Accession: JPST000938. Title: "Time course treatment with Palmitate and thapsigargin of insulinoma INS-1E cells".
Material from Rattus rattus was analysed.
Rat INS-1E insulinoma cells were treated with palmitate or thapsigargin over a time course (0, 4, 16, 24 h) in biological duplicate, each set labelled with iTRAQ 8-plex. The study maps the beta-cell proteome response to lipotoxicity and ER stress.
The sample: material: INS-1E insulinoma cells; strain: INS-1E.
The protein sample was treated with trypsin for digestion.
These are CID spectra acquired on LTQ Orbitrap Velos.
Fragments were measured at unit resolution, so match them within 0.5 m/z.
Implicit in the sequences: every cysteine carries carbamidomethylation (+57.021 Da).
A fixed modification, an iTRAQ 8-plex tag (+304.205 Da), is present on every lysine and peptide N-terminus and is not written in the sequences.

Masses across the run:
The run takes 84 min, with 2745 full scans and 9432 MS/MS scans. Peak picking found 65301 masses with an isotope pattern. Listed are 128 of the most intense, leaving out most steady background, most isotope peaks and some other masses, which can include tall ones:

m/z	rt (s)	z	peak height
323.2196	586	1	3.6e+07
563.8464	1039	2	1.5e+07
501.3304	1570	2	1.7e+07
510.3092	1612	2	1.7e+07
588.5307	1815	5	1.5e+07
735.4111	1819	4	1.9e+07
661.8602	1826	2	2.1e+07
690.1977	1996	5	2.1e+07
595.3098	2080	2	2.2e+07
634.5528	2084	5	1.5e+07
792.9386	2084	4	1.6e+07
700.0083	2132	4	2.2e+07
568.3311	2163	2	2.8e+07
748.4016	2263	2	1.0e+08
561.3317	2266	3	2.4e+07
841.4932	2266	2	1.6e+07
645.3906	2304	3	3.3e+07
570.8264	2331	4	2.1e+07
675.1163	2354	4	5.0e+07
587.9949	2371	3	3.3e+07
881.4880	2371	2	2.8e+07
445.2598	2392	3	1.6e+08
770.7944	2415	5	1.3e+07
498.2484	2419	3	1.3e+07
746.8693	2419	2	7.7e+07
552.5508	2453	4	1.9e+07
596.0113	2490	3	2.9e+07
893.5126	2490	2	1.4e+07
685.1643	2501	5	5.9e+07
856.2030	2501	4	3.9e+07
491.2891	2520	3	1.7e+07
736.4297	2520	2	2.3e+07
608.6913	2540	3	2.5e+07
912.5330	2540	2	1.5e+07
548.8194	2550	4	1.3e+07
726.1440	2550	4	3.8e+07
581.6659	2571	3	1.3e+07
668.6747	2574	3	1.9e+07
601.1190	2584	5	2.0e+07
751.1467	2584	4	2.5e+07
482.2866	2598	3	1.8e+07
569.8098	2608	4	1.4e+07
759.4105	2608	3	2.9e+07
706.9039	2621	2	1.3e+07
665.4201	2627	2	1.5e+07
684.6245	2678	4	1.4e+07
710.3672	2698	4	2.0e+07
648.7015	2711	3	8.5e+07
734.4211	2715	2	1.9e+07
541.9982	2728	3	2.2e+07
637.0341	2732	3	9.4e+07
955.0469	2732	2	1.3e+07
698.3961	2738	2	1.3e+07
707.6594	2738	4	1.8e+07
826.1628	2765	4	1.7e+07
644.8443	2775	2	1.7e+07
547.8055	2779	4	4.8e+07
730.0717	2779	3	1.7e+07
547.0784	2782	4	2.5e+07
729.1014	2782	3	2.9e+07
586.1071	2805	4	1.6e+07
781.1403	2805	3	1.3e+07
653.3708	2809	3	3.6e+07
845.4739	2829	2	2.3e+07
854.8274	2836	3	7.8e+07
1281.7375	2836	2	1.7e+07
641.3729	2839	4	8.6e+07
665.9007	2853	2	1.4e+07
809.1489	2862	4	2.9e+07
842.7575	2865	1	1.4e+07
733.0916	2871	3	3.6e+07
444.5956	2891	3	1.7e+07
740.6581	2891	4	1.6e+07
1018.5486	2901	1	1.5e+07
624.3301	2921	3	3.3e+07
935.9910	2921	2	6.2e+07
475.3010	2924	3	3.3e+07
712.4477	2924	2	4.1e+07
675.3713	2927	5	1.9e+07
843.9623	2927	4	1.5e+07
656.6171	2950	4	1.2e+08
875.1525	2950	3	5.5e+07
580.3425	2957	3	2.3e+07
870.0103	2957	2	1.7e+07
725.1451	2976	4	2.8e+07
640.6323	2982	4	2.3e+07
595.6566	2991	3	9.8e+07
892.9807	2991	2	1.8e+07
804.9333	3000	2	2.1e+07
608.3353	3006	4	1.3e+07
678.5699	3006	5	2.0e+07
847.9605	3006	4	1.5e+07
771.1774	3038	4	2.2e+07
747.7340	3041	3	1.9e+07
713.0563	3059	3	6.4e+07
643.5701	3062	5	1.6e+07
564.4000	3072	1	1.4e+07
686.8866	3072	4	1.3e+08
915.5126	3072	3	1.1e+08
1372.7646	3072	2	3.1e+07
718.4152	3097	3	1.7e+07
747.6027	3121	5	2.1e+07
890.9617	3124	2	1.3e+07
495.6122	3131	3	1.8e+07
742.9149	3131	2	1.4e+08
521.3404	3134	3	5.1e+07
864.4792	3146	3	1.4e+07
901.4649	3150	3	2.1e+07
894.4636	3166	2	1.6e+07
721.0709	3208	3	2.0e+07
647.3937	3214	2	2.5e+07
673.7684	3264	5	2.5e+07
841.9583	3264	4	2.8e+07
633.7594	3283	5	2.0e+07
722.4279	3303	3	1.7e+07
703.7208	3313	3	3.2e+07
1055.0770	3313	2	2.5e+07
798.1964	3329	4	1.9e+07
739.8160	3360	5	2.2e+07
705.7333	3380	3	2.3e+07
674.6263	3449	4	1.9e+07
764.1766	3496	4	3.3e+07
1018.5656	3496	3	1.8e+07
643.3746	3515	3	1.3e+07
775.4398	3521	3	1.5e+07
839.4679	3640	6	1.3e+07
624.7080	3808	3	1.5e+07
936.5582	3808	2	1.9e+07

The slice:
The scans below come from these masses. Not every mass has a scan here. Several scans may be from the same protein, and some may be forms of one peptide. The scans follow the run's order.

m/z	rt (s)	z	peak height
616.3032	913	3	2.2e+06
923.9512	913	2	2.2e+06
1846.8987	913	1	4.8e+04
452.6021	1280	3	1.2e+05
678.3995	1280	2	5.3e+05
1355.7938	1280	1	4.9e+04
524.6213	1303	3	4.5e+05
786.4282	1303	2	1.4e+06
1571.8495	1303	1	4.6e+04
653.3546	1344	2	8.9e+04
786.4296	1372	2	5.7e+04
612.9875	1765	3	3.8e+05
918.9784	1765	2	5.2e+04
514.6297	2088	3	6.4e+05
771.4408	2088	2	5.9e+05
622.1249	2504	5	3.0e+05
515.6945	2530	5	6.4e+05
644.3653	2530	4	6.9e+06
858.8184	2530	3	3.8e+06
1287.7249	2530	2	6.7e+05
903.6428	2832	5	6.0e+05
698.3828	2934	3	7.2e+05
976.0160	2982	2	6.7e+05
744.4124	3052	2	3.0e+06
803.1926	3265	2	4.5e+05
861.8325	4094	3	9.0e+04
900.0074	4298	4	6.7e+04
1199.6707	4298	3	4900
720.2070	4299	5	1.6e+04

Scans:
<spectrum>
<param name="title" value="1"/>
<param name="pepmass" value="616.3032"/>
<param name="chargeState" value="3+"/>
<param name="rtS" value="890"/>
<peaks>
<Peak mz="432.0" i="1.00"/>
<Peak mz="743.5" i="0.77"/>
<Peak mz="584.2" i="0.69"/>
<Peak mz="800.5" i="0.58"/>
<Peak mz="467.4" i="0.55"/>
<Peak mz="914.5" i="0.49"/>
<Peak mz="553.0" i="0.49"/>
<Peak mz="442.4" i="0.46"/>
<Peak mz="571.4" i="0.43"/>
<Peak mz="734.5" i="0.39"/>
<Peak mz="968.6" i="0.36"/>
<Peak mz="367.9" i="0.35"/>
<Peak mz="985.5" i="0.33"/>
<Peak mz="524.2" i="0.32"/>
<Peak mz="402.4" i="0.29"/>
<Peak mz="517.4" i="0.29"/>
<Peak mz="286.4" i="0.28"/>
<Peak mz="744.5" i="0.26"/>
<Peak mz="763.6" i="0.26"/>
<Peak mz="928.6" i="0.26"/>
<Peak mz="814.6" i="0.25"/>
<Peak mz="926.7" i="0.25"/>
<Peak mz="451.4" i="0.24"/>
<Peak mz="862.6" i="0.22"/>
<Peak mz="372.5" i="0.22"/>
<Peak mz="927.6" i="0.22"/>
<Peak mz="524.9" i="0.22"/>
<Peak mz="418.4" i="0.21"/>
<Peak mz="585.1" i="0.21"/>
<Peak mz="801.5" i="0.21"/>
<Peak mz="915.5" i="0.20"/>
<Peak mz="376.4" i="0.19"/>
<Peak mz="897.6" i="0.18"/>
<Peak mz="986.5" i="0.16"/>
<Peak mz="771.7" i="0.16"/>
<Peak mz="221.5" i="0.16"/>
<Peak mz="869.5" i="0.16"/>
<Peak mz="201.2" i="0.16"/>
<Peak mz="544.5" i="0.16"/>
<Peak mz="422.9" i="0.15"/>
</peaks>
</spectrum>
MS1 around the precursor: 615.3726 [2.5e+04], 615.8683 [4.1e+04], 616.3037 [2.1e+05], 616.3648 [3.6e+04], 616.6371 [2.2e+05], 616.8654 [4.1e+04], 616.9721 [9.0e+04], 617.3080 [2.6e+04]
Ranking: {"HEYQANGPEDLNR": "firm"}
Source protein: Destrin (Dstn, Q7M0E3, Rattus norvegicus)
Peak annotations:
b2^2 286.4
b3^2 367.9
y6^2 372.5
y3 402.4
b4^2 432.0
b1 442.4
b5^2 467.4
y4 517.4
b6^2 524.2
b7^2 553.0
b2 571.4
b3 734.5
y6 743.5
y6+i 744.5
y7 800.5
y7+i 801.5
b4 862.6
y8 914.5
y9 985.5
y9+i 986.5

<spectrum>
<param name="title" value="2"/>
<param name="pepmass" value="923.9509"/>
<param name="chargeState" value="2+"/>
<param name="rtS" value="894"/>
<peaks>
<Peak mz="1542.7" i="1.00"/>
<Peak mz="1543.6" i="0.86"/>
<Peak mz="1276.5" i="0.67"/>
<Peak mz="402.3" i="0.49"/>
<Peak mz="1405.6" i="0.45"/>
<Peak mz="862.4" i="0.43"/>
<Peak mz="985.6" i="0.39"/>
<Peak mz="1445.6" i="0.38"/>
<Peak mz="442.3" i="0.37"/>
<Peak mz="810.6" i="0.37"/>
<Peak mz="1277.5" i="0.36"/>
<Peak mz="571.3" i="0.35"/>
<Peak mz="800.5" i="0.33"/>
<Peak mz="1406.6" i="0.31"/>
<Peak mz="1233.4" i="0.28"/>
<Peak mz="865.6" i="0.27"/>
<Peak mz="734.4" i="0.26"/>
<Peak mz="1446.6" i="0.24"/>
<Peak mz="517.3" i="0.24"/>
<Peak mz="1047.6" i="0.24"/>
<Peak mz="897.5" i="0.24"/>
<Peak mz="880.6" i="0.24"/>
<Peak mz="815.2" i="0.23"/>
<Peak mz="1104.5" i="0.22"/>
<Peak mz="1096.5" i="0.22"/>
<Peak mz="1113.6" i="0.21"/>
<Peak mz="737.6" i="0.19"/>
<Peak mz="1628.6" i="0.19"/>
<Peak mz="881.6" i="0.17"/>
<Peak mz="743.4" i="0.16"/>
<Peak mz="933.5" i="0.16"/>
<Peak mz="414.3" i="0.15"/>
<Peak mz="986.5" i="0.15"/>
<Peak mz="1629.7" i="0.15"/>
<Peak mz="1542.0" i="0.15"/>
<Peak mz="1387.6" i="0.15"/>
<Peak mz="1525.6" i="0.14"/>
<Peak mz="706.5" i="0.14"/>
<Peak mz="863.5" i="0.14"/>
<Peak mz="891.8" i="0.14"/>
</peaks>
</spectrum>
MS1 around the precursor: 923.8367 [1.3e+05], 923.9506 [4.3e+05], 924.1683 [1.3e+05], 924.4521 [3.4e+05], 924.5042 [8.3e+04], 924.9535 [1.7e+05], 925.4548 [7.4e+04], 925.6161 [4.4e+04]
The same neutral mass as scan 1, in a different charge state and at about the same time. The peaks in common include that scan's b2, b3, b4, y3, y4, y6, y7 and y9.
Ranking: {"HEYQANGPEDLNR": "firm"}
Source protein: Destrin (Dstn, Q7M0E3, Rattus norvegicus)
Peak annotations:
y3 402.3
a1 414.3
b1 442.3
y4 517.3
b2 571.3
a3 706.5
b3 734.4
y6 743.4
y7 800.5
b4 862.4
b4+i 863.5
b5 933.5
y9 985.6
y9+i 986.5
b6 1047.6
y10-17 1096.5
b7 1104.5
y10 1113.6
y11 1276.5
y11+i 1277.5
y12-18 1387.6
y12 1405.6
y12+i 1406.6
b10 1445.6
b10+i 1446.6

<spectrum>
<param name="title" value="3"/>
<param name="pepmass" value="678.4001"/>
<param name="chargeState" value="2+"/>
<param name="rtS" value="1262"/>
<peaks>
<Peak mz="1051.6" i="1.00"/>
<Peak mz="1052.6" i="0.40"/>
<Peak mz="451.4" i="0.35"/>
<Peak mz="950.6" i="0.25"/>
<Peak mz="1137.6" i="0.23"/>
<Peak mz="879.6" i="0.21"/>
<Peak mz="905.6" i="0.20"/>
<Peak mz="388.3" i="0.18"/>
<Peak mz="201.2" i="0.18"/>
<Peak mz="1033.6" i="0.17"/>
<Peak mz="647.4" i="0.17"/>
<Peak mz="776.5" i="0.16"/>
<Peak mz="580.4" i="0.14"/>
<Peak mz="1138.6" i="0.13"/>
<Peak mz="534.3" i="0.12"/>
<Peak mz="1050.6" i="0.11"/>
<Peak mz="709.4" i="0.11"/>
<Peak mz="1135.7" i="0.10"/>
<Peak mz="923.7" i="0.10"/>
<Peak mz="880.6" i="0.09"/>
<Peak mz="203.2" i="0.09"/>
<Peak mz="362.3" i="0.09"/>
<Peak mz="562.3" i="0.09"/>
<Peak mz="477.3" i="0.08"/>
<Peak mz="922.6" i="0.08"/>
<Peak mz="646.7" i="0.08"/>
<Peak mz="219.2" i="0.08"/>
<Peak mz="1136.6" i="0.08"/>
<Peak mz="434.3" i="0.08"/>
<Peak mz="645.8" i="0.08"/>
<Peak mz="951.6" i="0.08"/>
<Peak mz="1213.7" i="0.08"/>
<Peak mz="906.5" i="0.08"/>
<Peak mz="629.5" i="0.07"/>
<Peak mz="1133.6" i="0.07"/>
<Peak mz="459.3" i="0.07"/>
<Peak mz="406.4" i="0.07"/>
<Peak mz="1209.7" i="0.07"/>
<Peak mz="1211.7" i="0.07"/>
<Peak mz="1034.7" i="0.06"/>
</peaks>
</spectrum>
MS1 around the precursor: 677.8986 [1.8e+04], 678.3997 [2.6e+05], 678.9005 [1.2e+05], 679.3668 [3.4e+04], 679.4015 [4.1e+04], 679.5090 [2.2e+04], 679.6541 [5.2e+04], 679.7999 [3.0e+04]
Ranking: {"TAGLEEK": "firm"}
Source protein: Importin 5 (Ipo5, A0ABK0LAL4, Rattus norvegicus)
Peak annotations:
b1 406.4
y1-17 434.3
y1 451.4
b2-18 459.3
b2 477.3
b3 534.3
y2-18 562.3
y2 580.4
b4-18 629.5
b4 647.4
y3 709.4
b5 776.5
y5 879.6
y5+i 880.6
b6 905.6
b6+i 906.5
y6 950.6
y6+i 951.6

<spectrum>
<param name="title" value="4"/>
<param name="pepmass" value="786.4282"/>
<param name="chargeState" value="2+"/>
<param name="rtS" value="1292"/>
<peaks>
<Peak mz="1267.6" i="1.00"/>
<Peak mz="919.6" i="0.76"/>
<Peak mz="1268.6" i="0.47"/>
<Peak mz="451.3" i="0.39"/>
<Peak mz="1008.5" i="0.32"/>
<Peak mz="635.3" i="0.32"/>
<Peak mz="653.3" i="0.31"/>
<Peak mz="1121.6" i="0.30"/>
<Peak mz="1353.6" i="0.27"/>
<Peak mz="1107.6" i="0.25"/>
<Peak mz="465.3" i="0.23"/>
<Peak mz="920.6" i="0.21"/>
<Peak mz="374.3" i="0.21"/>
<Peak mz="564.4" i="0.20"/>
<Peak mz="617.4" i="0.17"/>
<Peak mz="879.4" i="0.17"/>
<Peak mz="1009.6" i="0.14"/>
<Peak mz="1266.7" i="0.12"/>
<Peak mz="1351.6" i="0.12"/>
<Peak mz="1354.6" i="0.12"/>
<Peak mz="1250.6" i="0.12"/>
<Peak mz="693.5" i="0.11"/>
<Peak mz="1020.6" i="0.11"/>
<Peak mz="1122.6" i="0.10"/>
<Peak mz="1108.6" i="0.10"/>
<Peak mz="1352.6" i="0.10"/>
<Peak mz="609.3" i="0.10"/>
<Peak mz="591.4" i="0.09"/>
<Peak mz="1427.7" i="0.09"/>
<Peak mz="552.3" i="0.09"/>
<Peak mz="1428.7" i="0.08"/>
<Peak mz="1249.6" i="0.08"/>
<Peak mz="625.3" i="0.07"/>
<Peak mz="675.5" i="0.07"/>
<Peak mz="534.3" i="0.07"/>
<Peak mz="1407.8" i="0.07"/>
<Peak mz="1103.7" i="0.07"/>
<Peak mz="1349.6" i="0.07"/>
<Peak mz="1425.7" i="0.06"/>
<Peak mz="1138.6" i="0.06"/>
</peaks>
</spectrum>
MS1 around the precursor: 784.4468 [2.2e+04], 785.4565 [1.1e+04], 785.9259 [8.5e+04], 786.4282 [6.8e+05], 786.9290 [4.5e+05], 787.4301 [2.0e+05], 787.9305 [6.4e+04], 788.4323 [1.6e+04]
Ranking: {"CSTPEEIK": "firm"}
Source protein: Destrin (Dstn, Q7M0E3, Rattus norvegicus)
Peak annotations:
y1 451.3
b1 465.3
b2-18 534.3
b2 552.3
y2 564.4
a3 625.3
b3-18 635.3
b3 653.3
y3-18 675.5
y3 693.5
b5 879.4
y5 919.6
y5+i 920.6
b6 1008.5
b6+i 1009.6
y6 1020.6
b7-18 1103.7
y7 1107.6
y7+i 1108.6
b7 1121.6
b7+i 1122.6

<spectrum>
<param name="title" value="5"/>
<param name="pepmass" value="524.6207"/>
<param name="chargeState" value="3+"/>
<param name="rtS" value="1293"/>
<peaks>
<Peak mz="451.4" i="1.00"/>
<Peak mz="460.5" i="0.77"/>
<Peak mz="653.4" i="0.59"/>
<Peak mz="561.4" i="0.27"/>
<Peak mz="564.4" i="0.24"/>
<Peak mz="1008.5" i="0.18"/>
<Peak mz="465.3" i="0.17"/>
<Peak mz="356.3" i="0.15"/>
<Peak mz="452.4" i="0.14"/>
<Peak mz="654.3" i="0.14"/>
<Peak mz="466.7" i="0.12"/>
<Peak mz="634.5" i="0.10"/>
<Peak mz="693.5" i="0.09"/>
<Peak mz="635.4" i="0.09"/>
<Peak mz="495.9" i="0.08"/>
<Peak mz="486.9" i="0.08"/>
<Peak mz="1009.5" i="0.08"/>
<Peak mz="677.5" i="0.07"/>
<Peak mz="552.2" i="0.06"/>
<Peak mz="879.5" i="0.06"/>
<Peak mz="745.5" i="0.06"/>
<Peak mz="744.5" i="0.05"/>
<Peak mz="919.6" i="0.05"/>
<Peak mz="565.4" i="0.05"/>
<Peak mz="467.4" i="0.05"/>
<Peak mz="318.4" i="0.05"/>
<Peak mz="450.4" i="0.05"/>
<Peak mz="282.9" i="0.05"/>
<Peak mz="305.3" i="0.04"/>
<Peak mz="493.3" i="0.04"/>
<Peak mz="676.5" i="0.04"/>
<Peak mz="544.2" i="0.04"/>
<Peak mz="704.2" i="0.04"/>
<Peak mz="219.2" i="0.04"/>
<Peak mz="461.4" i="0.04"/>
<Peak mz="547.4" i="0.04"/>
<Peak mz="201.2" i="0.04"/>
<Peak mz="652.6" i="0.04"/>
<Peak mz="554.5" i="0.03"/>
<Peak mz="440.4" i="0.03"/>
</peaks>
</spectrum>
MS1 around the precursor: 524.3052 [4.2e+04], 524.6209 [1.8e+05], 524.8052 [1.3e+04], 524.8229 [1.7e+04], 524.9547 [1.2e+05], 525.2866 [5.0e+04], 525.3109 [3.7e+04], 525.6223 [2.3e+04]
Same neutral mass as scan 4, at another charge and at about the same time. Shared peaks include that scan's b1, b3, b5, b6, y1, y2, y3 and y5.
Ranking: {"CSTPEEIK": "firm"}
Source protein: Destrin (Dstn, Q7M0E3, Rattus norvegicus)
Peak annotations:
y2^2 282.9
b5^2 440.4
y1 451.4
y1+i 452.4
y5^2 460.5
b1 465.3
b6-18^2 495.9
y2-17 547.4
y7^2 554.5
b7^2 561.4
y2 564.4
y2+i 565.4
b3 653.4
b3+i 654.3
y3-17 676.5
y3 693.5
b5 879.5
y5 919.6
b6 1008.5
b6+i 1009.5

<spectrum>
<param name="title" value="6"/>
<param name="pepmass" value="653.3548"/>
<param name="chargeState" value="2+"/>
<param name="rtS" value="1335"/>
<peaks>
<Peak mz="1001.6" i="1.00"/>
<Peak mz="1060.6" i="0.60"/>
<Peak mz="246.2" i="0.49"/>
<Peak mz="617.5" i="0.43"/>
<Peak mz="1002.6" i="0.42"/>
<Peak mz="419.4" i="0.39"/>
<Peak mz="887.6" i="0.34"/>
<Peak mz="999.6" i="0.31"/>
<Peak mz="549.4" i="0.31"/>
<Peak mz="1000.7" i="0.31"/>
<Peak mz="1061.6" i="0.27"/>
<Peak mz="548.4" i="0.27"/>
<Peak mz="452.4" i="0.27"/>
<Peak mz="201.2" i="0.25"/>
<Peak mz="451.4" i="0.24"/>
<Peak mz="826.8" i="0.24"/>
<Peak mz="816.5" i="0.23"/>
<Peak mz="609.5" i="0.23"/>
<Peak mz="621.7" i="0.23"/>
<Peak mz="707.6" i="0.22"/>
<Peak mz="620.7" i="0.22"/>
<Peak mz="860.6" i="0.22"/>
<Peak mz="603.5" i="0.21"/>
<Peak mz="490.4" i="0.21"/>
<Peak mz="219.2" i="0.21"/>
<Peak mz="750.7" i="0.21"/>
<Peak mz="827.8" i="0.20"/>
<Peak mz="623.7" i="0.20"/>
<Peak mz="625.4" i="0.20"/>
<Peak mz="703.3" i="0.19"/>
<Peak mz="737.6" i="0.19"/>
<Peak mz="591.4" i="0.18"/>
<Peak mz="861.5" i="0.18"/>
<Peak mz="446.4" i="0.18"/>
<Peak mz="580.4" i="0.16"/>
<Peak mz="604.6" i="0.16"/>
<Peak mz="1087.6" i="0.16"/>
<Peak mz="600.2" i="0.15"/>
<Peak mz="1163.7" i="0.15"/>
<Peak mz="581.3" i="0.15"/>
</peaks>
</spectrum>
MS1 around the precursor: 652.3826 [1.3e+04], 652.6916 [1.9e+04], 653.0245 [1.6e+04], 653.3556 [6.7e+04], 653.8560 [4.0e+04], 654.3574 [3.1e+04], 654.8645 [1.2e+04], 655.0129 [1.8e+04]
Ranking: {"NALQEAEAR": "firm"}
Source protein: Nuclear receptor binding SET domain protein 2 (Nsd2, D4A9J4, Rattus norvegicus)
Peak annotations:
y2 246.2
b1 419.4
y4 446.4
b2 490.4
b3 603.5
y6 703.3
y7 816.5
b5 860.6
y8 887.6
b7 1060.6
b7+i 1061.6

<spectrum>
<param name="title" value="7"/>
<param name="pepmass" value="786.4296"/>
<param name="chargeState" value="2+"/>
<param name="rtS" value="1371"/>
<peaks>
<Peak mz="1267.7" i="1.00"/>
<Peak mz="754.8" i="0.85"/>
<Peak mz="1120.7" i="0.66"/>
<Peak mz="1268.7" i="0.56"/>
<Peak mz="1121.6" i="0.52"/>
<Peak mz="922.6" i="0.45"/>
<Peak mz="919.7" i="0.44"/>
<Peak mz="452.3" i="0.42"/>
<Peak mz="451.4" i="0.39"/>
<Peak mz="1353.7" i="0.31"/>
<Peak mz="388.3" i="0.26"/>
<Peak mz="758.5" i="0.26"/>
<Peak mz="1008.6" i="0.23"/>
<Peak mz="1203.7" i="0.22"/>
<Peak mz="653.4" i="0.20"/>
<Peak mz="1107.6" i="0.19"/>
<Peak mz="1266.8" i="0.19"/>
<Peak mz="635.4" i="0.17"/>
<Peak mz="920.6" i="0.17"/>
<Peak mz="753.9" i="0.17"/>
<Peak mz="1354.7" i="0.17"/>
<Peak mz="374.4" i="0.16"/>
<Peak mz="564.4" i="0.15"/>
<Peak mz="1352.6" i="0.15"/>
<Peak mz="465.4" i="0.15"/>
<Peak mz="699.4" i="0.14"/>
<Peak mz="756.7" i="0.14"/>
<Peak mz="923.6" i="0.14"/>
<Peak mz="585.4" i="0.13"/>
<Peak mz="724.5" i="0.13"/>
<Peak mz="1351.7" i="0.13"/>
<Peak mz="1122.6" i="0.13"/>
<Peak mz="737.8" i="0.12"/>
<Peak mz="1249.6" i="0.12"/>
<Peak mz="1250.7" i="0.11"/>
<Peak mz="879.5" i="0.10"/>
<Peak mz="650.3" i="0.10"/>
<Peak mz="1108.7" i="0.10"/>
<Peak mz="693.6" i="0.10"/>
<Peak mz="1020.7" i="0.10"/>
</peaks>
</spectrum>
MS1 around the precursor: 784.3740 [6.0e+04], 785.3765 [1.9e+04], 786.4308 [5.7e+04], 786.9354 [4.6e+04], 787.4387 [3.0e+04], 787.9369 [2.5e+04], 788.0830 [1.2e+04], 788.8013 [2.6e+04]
Same precursor as scan 4. Shared peaks include that scan's b5, b6, y1, y2, y3, y5, y6 and y7.
Ranking: {"CSTPEEIK": "firm"}
Source protein: Destrin (Dstn, Q7M0E3, Rattus norvegicus)
Peak annotations:
y1 451.4
b1 465.4
y2 564.4
b3-18 635.4
b3 653.4
y3 693.6
b5 879.5
y5 919.7
y5+i 920.6
b6 1008.6
y6 1020.7
y7 1107.6
y7+i 1108.7

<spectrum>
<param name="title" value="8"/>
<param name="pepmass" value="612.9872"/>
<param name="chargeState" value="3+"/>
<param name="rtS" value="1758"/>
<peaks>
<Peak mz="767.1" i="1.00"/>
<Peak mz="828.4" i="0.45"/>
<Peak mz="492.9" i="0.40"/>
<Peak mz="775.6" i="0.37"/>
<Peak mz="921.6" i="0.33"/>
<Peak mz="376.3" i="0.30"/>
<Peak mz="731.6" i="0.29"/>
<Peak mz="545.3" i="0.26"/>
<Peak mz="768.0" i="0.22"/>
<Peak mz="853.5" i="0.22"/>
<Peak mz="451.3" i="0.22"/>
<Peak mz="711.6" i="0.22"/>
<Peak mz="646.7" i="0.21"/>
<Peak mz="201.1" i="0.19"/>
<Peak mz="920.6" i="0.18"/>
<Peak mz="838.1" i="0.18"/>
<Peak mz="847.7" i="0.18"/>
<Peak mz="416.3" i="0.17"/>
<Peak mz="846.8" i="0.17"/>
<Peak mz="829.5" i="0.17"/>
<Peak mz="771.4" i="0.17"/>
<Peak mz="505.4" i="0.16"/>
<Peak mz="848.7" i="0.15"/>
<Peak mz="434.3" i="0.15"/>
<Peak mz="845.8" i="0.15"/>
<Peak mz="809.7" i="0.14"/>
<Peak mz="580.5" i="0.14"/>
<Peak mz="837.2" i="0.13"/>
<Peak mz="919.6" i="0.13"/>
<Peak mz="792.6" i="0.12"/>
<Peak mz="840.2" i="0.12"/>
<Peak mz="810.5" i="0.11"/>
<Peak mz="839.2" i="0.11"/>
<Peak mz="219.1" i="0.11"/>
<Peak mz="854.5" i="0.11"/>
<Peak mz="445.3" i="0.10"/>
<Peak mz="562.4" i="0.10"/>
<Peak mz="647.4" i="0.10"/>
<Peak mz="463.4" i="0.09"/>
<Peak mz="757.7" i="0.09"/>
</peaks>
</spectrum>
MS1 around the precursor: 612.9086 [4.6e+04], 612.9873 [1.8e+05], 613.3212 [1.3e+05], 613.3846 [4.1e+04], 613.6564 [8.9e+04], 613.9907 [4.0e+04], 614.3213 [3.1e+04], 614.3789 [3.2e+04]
Ranking: {"ASFQDRGPEEQLR": "firm"}
Source protein: N-terminal asparagine amidase (Ntan1, A0ABK0L785, Rattus norvegicus)
Peak annotations:
b1 376.3
y3 416.3
b2-18 445.3
b2 463.4
y8^2 492.9
b6^2 505.4
y4 545.3
b9^2 646.7
b10^2 711.6
y12^2 731.6
y6 771.4
b11^2 775.6
y7 828.4
y7+i 829.5
b5 853.5
b5+i 854.5

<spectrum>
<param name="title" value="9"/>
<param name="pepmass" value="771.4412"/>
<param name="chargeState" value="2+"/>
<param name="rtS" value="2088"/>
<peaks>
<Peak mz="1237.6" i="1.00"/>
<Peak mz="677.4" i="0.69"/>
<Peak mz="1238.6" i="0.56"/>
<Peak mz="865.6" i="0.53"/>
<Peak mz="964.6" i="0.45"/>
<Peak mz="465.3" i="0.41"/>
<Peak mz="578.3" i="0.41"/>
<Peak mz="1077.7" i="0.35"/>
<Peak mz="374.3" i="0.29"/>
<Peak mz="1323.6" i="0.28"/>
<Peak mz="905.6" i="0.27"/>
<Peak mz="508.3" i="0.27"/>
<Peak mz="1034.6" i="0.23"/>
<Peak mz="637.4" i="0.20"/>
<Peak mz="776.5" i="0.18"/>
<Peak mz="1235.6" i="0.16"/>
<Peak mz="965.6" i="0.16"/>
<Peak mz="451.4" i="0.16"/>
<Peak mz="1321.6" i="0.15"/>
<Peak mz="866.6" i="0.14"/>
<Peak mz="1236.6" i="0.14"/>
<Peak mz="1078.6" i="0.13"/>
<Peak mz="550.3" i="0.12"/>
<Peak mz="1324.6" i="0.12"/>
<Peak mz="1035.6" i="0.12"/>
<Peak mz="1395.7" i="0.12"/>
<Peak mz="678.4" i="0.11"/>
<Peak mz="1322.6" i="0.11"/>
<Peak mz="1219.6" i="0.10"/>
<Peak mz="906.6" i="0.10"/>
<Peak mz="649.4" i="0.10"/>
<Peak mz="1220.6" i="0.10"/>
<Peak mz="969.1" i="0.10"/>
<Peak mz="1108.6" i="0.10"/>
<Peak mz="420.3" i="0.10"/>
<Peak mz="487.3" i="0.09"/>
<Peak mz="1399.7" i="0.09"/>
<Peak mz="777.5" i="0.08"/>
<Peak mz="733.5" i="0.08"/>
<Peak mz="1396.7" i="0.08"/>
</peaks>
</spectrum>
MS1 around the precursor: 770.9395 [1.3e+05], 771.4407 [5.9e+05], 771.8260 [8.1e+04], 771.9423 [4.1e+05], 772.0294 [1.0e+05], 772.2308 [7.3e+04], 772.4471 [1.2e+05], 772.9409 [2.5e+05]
Ranking: {"CIVVEEGK": "firm"}
Source protein: Destrin (Dstn, Q7M0E3, Rattus norvegicus)
Peak annotations:
y1 451.4
b1 465.3
y2 508.3
a2 550.3
b2 578.3
y3 637.4
a3 649.4
b3 677.4
b3+i 678.4
b4 776.5
b4+i 777.5
y5 865.6
y5+i 866.6
b5 905.6
b5+i 906.6
y6 964.6
y6+i 965.6
b6 1034.6
b6+i 1035.6
y7 1077.7
y7+i 1078.6

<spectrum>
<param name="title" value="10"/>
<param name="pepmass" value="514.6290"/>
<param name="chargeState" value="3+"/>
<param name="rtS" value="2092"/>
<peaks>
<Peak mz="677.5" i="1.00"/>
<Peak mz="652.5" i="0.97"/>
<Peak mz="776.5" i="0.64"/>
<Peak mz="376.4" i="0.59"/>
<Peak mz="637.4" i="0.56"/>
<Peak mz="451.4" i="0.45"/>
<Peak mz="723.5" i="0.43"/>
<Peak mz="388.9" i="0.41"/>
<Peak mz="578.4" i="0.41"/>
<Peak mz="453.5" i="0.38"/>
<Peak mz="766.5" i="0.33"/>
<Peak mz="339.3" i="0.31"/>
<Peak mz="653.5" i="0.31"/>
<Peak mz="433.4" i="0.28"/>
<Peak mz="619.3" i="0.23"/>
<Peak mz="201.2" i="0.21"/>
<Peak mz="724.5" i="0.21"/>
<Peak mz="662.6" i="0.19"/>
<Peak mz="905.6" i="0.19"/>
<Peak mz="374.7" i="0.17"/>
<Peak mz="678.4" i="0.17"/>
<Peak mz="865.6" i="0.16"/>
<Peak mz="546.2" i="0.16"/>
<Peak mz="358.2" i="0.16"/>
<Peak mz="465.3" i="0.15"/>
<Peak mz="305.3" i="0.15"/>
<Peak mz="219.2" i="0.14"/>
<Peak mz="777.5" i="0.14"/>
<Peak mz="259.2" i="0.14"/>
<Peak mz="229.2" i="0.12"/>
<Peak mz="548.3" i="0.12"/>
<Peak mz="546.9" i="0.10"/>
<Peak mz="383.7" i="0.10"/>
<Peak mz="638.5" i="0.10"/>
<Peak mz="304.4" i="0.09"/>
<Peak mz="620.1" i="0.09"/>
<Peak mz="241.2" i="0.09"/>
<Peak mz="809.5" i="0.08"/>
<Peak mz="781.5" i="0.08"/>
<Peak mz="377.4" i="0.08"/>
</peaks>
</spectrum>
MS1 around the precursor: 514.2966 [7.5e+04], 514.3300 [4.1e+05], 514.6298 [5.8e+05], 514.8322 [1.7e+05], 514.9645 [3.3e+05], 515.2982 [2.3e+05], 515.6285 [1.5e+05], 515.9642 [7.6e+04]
Same neutral mass as scan 9, in a different charge state and at about the same time. The peaks in common include that scan's b1, b2, b3, b4, b5, y1, y3 and y5.
Ranking: {"CIVVEEGK": "firm"}
Source protein: Destrin (Dstn, Q7M0E3, Rattus norvegicus)
Peak annotations:
y4-18^2 374.7
y4^2 383.7
b4^2 388.9
y5^2 433.4
y1 451.4
b5^2 453.5
b1 465.3
b2 578.4
y3 637.4
y3+i 638.5
b3 677.5
b3+i 678.4
y4 766.5
b4 776.5
b4+i 777.5
y5 865.6
b5 905.6

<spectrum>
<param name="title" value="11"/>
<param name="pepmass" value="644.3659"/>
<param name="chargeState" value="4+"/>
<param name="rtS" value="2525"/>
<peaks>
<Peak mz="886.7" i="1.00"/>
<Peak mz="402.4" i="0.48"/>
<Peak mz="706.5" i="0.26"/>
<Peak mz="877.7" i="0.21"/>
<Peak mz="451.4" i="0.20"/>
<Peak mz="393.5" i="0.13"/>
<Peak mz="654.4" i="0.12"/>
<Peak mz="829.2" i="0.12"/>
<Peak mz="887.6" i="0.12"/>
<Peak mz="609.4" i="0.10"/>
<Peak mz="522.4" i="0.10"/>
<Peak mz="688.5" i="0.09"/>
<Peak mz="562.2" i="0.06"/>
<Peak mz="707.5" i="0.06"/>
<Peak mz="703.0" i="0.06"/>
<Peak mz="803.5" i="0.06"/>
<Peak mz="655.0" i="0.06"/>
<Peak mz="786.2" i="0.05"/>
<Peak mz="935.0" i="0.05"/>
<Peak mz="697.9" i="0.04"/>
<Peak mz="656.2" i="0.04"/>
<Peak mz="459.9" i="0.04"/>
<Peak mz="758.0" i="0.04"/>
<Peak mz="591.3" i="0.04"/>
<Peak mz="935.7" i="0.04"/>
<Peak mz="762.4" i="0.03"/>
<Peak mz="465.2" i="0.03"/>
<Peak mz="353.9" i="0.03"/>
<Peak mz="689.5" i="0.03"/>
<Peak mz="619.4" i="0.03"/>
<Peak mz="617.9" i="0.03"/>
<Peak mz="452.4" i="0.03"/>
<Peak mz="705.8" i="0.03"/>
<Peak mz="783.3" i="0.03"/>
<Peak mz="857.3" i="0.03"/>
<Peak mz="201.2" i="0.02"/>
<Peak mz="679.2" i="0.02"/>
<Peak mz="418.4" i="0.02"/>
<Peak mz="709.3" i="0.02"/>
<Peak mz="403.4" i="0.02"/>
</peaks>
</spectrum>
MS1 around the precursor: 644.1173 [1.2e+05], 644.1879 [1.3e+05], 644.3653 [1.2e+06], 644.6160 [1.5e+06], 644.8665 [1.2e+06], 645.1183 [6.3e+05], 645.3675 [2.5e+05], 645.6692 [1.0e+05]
Ranking: {"LKGEATVSFDDPPSAK": "firm"}
Source protein: RNA-binding protein FUS (Fus, F7FDP3, Rattus norvegicus)
Peak annotations:
y4^2 353.9
y5^2 402.4
b1 418.4
y1 451.4
y1+i 452.4
y6^2 459.9
y2 522.4
y3 609.4
b7^2 654.4
y4-18 688.5
b8^2 697.9
y4 706.5
y4+i 707.5
y5 803.5
b10^2 829.2
b11-18^2 877.7
b11^2 886.7
b12^2 935.0

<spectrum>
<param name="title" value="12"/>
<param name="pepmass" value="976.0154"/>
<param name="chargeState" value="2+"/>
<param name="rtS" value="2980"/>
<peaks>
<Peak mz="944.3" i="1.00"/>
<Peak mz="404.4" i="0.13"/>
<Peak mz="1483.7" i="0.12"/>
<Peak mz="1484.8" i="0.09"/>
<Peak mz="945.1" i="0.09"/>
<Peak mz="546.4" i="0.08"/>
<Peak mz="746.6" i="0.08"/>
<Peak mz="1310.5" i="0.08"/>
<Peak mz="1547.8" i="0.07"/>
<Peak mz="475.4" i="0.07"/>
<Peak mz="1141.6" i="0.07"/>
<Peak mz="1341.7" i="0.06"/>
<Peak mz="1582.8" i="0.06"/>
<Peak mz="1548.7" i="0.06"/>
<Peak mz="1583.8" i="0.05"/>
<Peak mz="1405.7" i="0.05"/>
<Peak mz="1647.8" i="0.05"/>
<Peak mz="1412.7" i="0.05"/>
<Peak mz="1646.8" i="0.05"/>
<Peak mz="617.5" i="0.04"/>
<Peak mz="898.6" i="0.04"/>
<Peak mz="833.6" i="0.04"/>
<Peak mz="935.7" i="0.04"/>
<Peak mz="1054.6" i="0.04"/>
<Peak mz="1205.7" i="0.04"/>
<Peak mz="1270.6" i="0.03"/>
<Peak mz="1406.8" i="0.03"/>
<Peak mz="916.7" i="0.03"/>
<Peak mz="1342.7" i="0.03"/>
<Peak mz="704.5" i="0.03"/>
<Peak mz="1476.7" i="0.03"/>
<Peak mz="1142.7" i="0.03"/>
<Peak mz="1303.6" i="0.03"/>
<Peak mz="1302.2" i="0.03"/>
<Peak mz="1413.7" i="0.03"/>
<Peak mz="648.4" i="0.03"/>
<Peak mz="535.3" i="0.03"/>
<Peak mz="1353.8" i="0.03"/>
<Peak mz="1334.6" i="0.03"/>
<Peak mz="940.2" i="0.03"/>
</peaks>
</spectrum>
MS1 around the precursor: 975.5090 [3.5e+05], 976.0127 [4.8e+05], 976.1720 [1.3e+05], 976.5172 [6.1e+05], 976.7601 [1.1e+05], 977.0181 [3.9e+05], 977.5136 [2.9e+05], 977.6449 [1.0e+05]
Ranking: {"VAAAESM[+15.9949]PLLLECAR": "firm"}
Source protein: Importin 5 (Ipo5, A0ABK0LAL4, Rattus norvegicus)
Peak annotations:
b1 404.4
b2 475.4
y4 535.3
b3 546.4
b4 617.5
y5 648.4
b5 746.6
b6 833.6
y10 1205.7
y11 1334.6
y12 1405.7
y12+i 1406.8
y13 1476.7
y14 1547.8
y14+i 1548.7

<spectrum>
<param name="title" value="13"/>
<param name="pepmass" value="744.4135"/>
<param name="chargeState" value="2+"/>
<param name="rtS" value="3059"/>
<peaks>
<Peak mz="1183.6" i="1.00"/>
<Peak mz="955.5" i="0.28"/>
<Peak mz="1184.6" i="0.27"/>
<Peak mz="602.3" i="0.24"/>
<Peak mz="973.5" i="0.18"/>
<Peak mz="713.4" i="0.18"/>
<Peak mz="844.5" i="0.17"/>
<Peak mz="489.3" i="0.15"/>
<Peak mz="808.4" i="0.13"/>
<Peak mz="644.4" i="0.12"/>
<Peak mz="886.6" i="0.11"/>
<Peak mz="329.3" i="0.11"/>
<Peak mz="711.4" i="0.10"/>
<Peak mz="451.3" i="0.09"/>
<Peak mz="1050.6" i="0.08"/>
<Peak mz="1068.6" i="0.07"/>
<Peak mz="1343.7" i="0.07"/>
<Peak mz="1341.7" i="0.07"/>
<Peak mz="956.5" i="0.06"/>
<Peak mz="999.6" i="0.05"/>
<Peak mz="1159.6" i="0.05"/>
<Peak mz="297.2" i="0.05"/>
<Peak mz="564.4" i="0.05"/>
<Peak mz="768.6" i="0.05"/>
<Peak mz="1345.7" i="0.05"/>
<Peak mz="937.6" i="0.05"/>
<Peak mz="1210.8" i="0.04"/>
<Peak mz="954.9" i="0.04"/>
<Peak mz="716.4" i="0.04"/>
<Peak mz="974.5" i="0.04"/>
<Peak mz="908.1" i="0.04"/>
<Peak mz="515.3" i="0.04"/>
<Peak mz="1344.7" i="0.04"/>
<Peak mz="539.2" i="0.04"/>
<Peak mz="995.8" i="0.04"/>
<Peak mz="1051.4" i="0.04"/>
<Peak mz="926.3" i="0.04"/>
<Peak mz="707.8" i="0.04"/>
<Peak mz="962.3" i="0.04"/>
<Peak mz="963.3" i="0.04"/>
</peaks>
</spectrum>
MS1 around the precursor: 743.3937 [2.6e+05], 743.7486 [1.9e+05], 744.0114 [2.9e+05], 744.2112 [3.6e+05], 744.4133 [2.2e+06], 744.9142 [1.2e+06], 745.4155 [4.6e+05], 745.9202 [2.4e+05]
Ranking: {"PLELELCPGR": "firm"}
Source protein: N-acetylneuraminate-9-phosphate synthase (Nans, A0A8I6GKW3, Rattus norvegicus)
Peak annotations:
y3 329.3
y4 489.3
b2 515.3
y5 602.3
b3 644.4
y6-18 713.4
y7 844.5
b5 886.6
y8-18 955.5
y8 973.5
y8+i 974.5
b6 999.6
y9-18 1068.6
b7 1159.6

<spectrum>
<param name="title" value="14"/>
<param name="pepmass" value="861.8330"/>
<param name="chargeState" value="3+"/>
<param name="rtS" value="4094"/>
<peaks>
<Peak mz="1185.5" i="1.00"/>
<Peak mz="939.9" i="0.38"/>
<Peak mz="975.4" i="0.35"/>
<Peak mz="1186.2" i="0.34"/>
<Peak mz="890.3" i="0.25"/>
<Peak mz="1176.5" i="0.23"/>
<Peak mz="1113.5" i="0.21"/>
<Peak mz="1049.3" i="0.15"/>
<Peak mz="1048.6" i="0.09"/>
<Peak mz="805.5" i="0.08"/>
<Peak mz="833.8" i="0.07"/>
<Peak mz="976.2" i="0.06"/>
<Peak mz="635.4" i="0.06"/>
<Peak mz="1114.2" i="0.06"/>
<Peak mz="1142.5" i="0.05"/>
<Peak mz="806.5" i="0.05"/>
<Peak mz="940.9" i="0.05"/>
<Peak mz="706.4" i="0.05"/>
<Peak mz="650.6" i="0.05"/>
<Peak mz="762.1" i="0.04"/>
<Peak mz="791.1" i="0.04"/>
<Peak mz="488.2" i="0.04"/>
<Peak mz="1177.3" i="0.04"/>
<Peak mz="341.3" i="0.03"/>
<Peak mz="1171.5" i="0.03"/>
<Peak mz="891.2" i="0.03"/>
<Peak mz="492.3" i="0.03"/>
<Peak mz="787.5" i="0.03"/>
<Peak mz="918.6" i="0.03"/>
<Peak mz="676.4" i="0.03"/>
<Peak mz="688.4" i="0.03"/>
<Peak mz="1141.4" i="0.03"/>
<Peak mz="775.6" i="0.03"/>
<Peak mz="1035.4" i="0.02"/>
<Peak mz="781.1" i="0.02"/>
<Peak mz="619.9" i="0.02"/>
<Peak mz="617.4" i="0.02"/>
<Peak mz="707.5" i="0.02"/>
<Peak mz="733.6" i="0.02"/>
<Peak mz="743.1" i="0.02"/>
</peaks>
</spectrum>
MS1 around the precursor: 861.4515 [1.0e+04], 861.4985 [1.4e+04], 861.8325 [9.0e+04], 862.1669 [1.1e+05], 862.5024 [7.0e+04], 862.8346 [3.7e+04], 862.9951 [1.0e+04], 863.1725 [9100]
Ranking: {"TSIAEKLGGSLIVAFEGSPV": "firm"}
Source protein: Destrin (Dstn, Q7M0E3, Rattus norvegicus)
Peak annotations:
y4-18 341.3
y5 488.2
y6-18 617.4
y6 635.4
y7-18 688.4
y7 706.4
y7+i 707.5
b9^2 733.6
y8-18 787.5
y8 805.5
b5 806.5
b11^2 833.8
b12^2 890.3
y9 918.6
b13^2 939.9
b14^2 975.4
b15^2 1048.6
b16^2 1113.5
b18-18^2 1176.5
b18^2 1185.5

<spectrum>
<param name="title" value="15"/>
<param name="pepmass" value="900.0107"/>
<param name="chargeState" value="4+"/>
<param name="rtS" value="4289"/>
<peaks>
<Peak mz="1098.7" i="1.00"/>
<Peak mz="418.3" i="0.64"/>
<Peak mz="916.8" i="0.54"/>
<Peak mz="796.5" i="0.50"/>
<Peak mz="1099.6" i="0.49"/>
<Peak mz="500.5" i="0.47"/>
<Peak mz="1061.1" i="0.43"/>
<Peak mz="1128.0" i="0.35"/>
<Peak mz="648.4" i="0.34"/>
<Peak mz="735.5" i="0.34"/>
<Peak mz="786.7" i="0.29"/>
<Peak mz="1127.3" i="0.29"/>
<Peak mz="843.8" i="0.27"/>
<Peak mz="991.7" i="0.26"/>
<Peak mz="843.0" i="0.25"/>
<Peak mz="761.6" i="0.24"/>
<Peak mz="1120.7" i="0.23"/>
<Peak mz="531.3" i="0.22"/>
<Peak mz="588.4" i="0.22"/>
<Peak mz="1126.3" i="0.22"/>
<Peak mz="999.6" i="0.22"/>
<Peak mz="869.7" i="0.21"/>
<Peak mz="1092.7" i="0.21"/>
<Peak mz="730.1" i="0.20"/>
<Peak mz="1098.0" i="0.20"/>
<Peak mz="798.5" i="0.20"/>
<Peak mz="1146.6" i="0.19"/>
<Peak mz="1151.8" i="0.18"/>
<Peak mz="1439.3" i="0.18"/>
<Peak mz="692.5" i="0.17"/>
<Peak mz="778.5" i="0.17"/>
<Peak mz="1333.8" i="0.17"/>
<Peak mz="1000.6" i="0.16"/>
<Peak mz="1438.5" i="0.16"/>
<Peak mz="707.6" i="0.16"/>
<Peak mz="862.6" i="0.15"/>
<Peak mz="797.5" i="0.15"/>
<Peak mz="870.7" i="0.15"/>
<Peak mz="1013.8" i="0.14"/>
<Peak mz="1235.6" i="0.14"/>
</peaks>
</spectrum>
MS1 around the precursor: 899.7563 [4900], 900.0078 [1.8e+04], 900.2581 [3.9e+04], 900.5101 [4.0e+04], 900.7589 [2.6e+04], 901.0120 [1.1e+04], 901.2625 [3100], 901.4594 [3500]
Ranking: {"ITELTEENVKFIIENTDLAVANSIRR": "firm"}
Source protein: DNA-directed RNA polymerase II subunit RPB3 (Polr2c, A0A8I6G683, Rattus norvegicus)
Peak annotations:
b1 418.3
y9^2 500.5
y4 531.3
b3 648.4
y13^2 730.1
b4 761.6
y14^2 786.7
y7-17 798.5
y15^2 843.0
b5 862.6
y20^3 or y8-17 869.7
y16^2 916.8
b6 991.7
y9 999.6
y9+i 1000.6
b12^2 1013.8
a7 1092.7
b7 1120.7
b9 1333.8

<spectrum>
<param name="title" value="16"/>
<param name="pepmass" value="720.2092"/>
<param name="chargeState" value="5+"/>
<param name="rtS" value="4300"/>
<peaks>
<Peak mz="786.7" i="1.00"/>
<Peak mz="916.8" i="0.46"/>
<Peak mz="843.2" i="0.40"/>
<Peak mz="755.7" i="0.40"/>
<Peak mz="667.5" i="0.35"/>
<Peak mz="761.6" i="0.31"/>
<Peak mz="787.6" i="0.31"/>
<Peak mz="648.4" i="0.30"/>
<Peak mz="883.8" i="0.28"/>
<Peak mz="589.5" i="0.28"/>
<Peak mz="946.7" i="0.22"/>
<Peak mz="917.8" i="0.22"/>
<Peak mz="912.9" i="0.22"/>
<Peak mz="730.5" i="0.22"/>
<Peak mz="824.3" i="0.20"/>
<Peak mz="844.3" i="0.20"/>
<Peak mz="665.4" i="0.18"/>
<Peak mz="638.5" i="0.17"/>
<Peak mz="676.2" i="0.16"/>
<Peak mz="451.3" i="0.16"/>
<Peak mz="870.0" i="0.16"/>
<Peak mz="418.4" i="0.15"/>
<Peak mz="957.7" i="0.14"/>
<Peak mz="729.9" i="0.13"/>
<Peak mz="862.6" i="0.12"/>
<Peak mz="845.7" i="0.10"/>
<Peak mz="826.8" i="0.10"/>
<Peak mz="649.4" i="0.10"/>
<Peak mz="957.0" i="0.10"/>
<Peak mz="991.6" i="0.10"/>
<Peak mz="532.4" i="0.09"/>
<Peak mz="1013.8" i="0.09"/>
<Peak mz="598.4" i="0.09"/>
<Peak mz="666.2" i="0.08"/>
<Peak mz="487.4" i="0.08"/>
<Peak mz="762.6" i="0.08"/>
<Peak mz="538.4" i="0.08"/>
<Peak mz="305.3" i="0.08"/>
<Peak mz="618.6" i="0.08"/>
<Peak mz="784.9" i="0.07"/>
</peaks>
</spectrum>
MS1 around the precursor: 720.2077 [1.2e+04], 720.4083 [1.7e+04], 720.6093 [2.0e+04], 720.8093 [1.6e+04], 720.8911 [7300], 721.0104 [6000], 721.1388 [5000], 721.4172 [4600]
Same neutral mass as scan 15, in a different charge state and at about the same time. Recurring here: that scan's b4, b5, b6, b12^2, y13^2, y14^2, y15^2 and y16^2.
Ranking: {"ITELTEENVKFIIENTDLAVANSIRR": "good"}
Source protein: DNA-directed RNA polymerase II subunit RPB3 (Polr2c, A0A8I6G683, Rattus norvegicus)
Peak annotations:
b1 418.4
b3 648.4
b3+i 649.4
y12^2 665.4
b9^2 667.5
y13^2 729.9
y17^3 755.7
b4 761.6
b4+i 762.6
y14^2 786.7
y19^3 826.8
y15^2 843.2
b5 862.6
b10^2 883.8
y21^3 912.9
y16^2 916.8
b6 991.6
b12^2 1013.8

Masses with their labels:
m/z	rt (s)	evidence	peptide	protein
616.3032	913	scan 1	HEYQANGPEDLNR	Dstn
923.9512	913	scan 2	HEYQANGPEDLNR	Dstn
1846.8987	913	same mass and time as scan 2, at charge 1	HEYQANGPEDLNR	Dstn
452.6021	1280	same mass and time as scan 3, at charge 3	TAGLEEK	Ipo5
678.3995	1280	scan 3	TAGLEEK	Ipo5
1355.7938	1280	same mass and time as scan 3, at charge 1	TAGLEEK	Ipo5
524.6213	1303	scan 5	CSTPEEIK	Dstn
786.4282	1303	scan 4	CSTPEEIK	Dstn
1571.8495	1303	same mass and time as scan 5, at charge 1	CSTPEEIK	Dstn
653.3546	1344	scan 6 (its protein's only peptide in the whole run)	NALQEAEAR	Nsd2 (rests on one peptide)
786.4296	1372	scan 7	CSTPEEIK	Dstn
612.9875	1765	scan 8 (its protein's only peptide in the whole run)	ASFQDRGPEEQLR	Ntan1 (rests on one peptide)
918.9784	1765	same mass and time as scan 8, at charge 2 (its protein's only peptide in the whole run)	ASFQDRGPEEQLR	Ntan1 (rests on one peptide)
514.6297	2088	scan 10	CIVVEEGK	Dstn
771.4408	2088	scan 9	CIVVEEGK	Dstn
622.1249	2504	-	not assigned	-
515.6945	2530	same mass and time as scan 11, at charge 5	LKGEATVSFDDPPSAK	Fus
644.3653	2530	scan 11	LKGEATVSFDDPPSAK	Fus
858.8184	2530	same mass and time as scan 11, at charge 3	LKGEATVSFDDPPSAK	Fus
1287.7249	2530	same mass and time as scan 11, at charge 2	LKGEATVSFDDPPSAK	Fus
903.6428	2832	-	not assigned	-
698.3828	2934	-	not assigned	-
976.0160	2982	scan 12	VAAAESM[+15.9949]PLLLECAR	Ipo5
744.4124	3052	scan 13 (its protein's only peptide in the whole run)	PLELELCPGR	Nans (rests on one peptide)
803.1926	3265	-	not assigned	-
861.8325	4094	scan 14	TSIAEKLGGSLIVAFEGSPV	Dstn
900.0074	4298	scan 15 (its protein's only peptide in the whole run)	ITELTEENVKFIIENTDLAVANSIRR	Polr2c (rests on one peptide)
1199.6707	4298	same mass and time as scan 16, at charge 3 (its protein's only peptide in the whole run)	ITELTEENVKFIIENTDLAVANSIRR	Polr2c (rests on one peptide)
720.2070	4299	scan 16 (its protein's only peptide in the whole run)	ITELTEENVKFIIENTDLAVANSIRR	Polr2c (rests on one peptide)

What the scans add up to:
- Scans 1, 2, 4, 5, 7, 9, 10 and 14: 4 peptides of Destrin (Dstn, Q7M0E3, Rattus norvegicus). These scans cover residues 23-30, 46-53 and 133-165 of its 165 residues.
- Scans 3 and 12: 2 peptides of Importin 5 (Ipo5, A0ABK0LAL4, Rattus norvegicus). These scans cover residues 817-823 and 866-880 of its 1242 residues.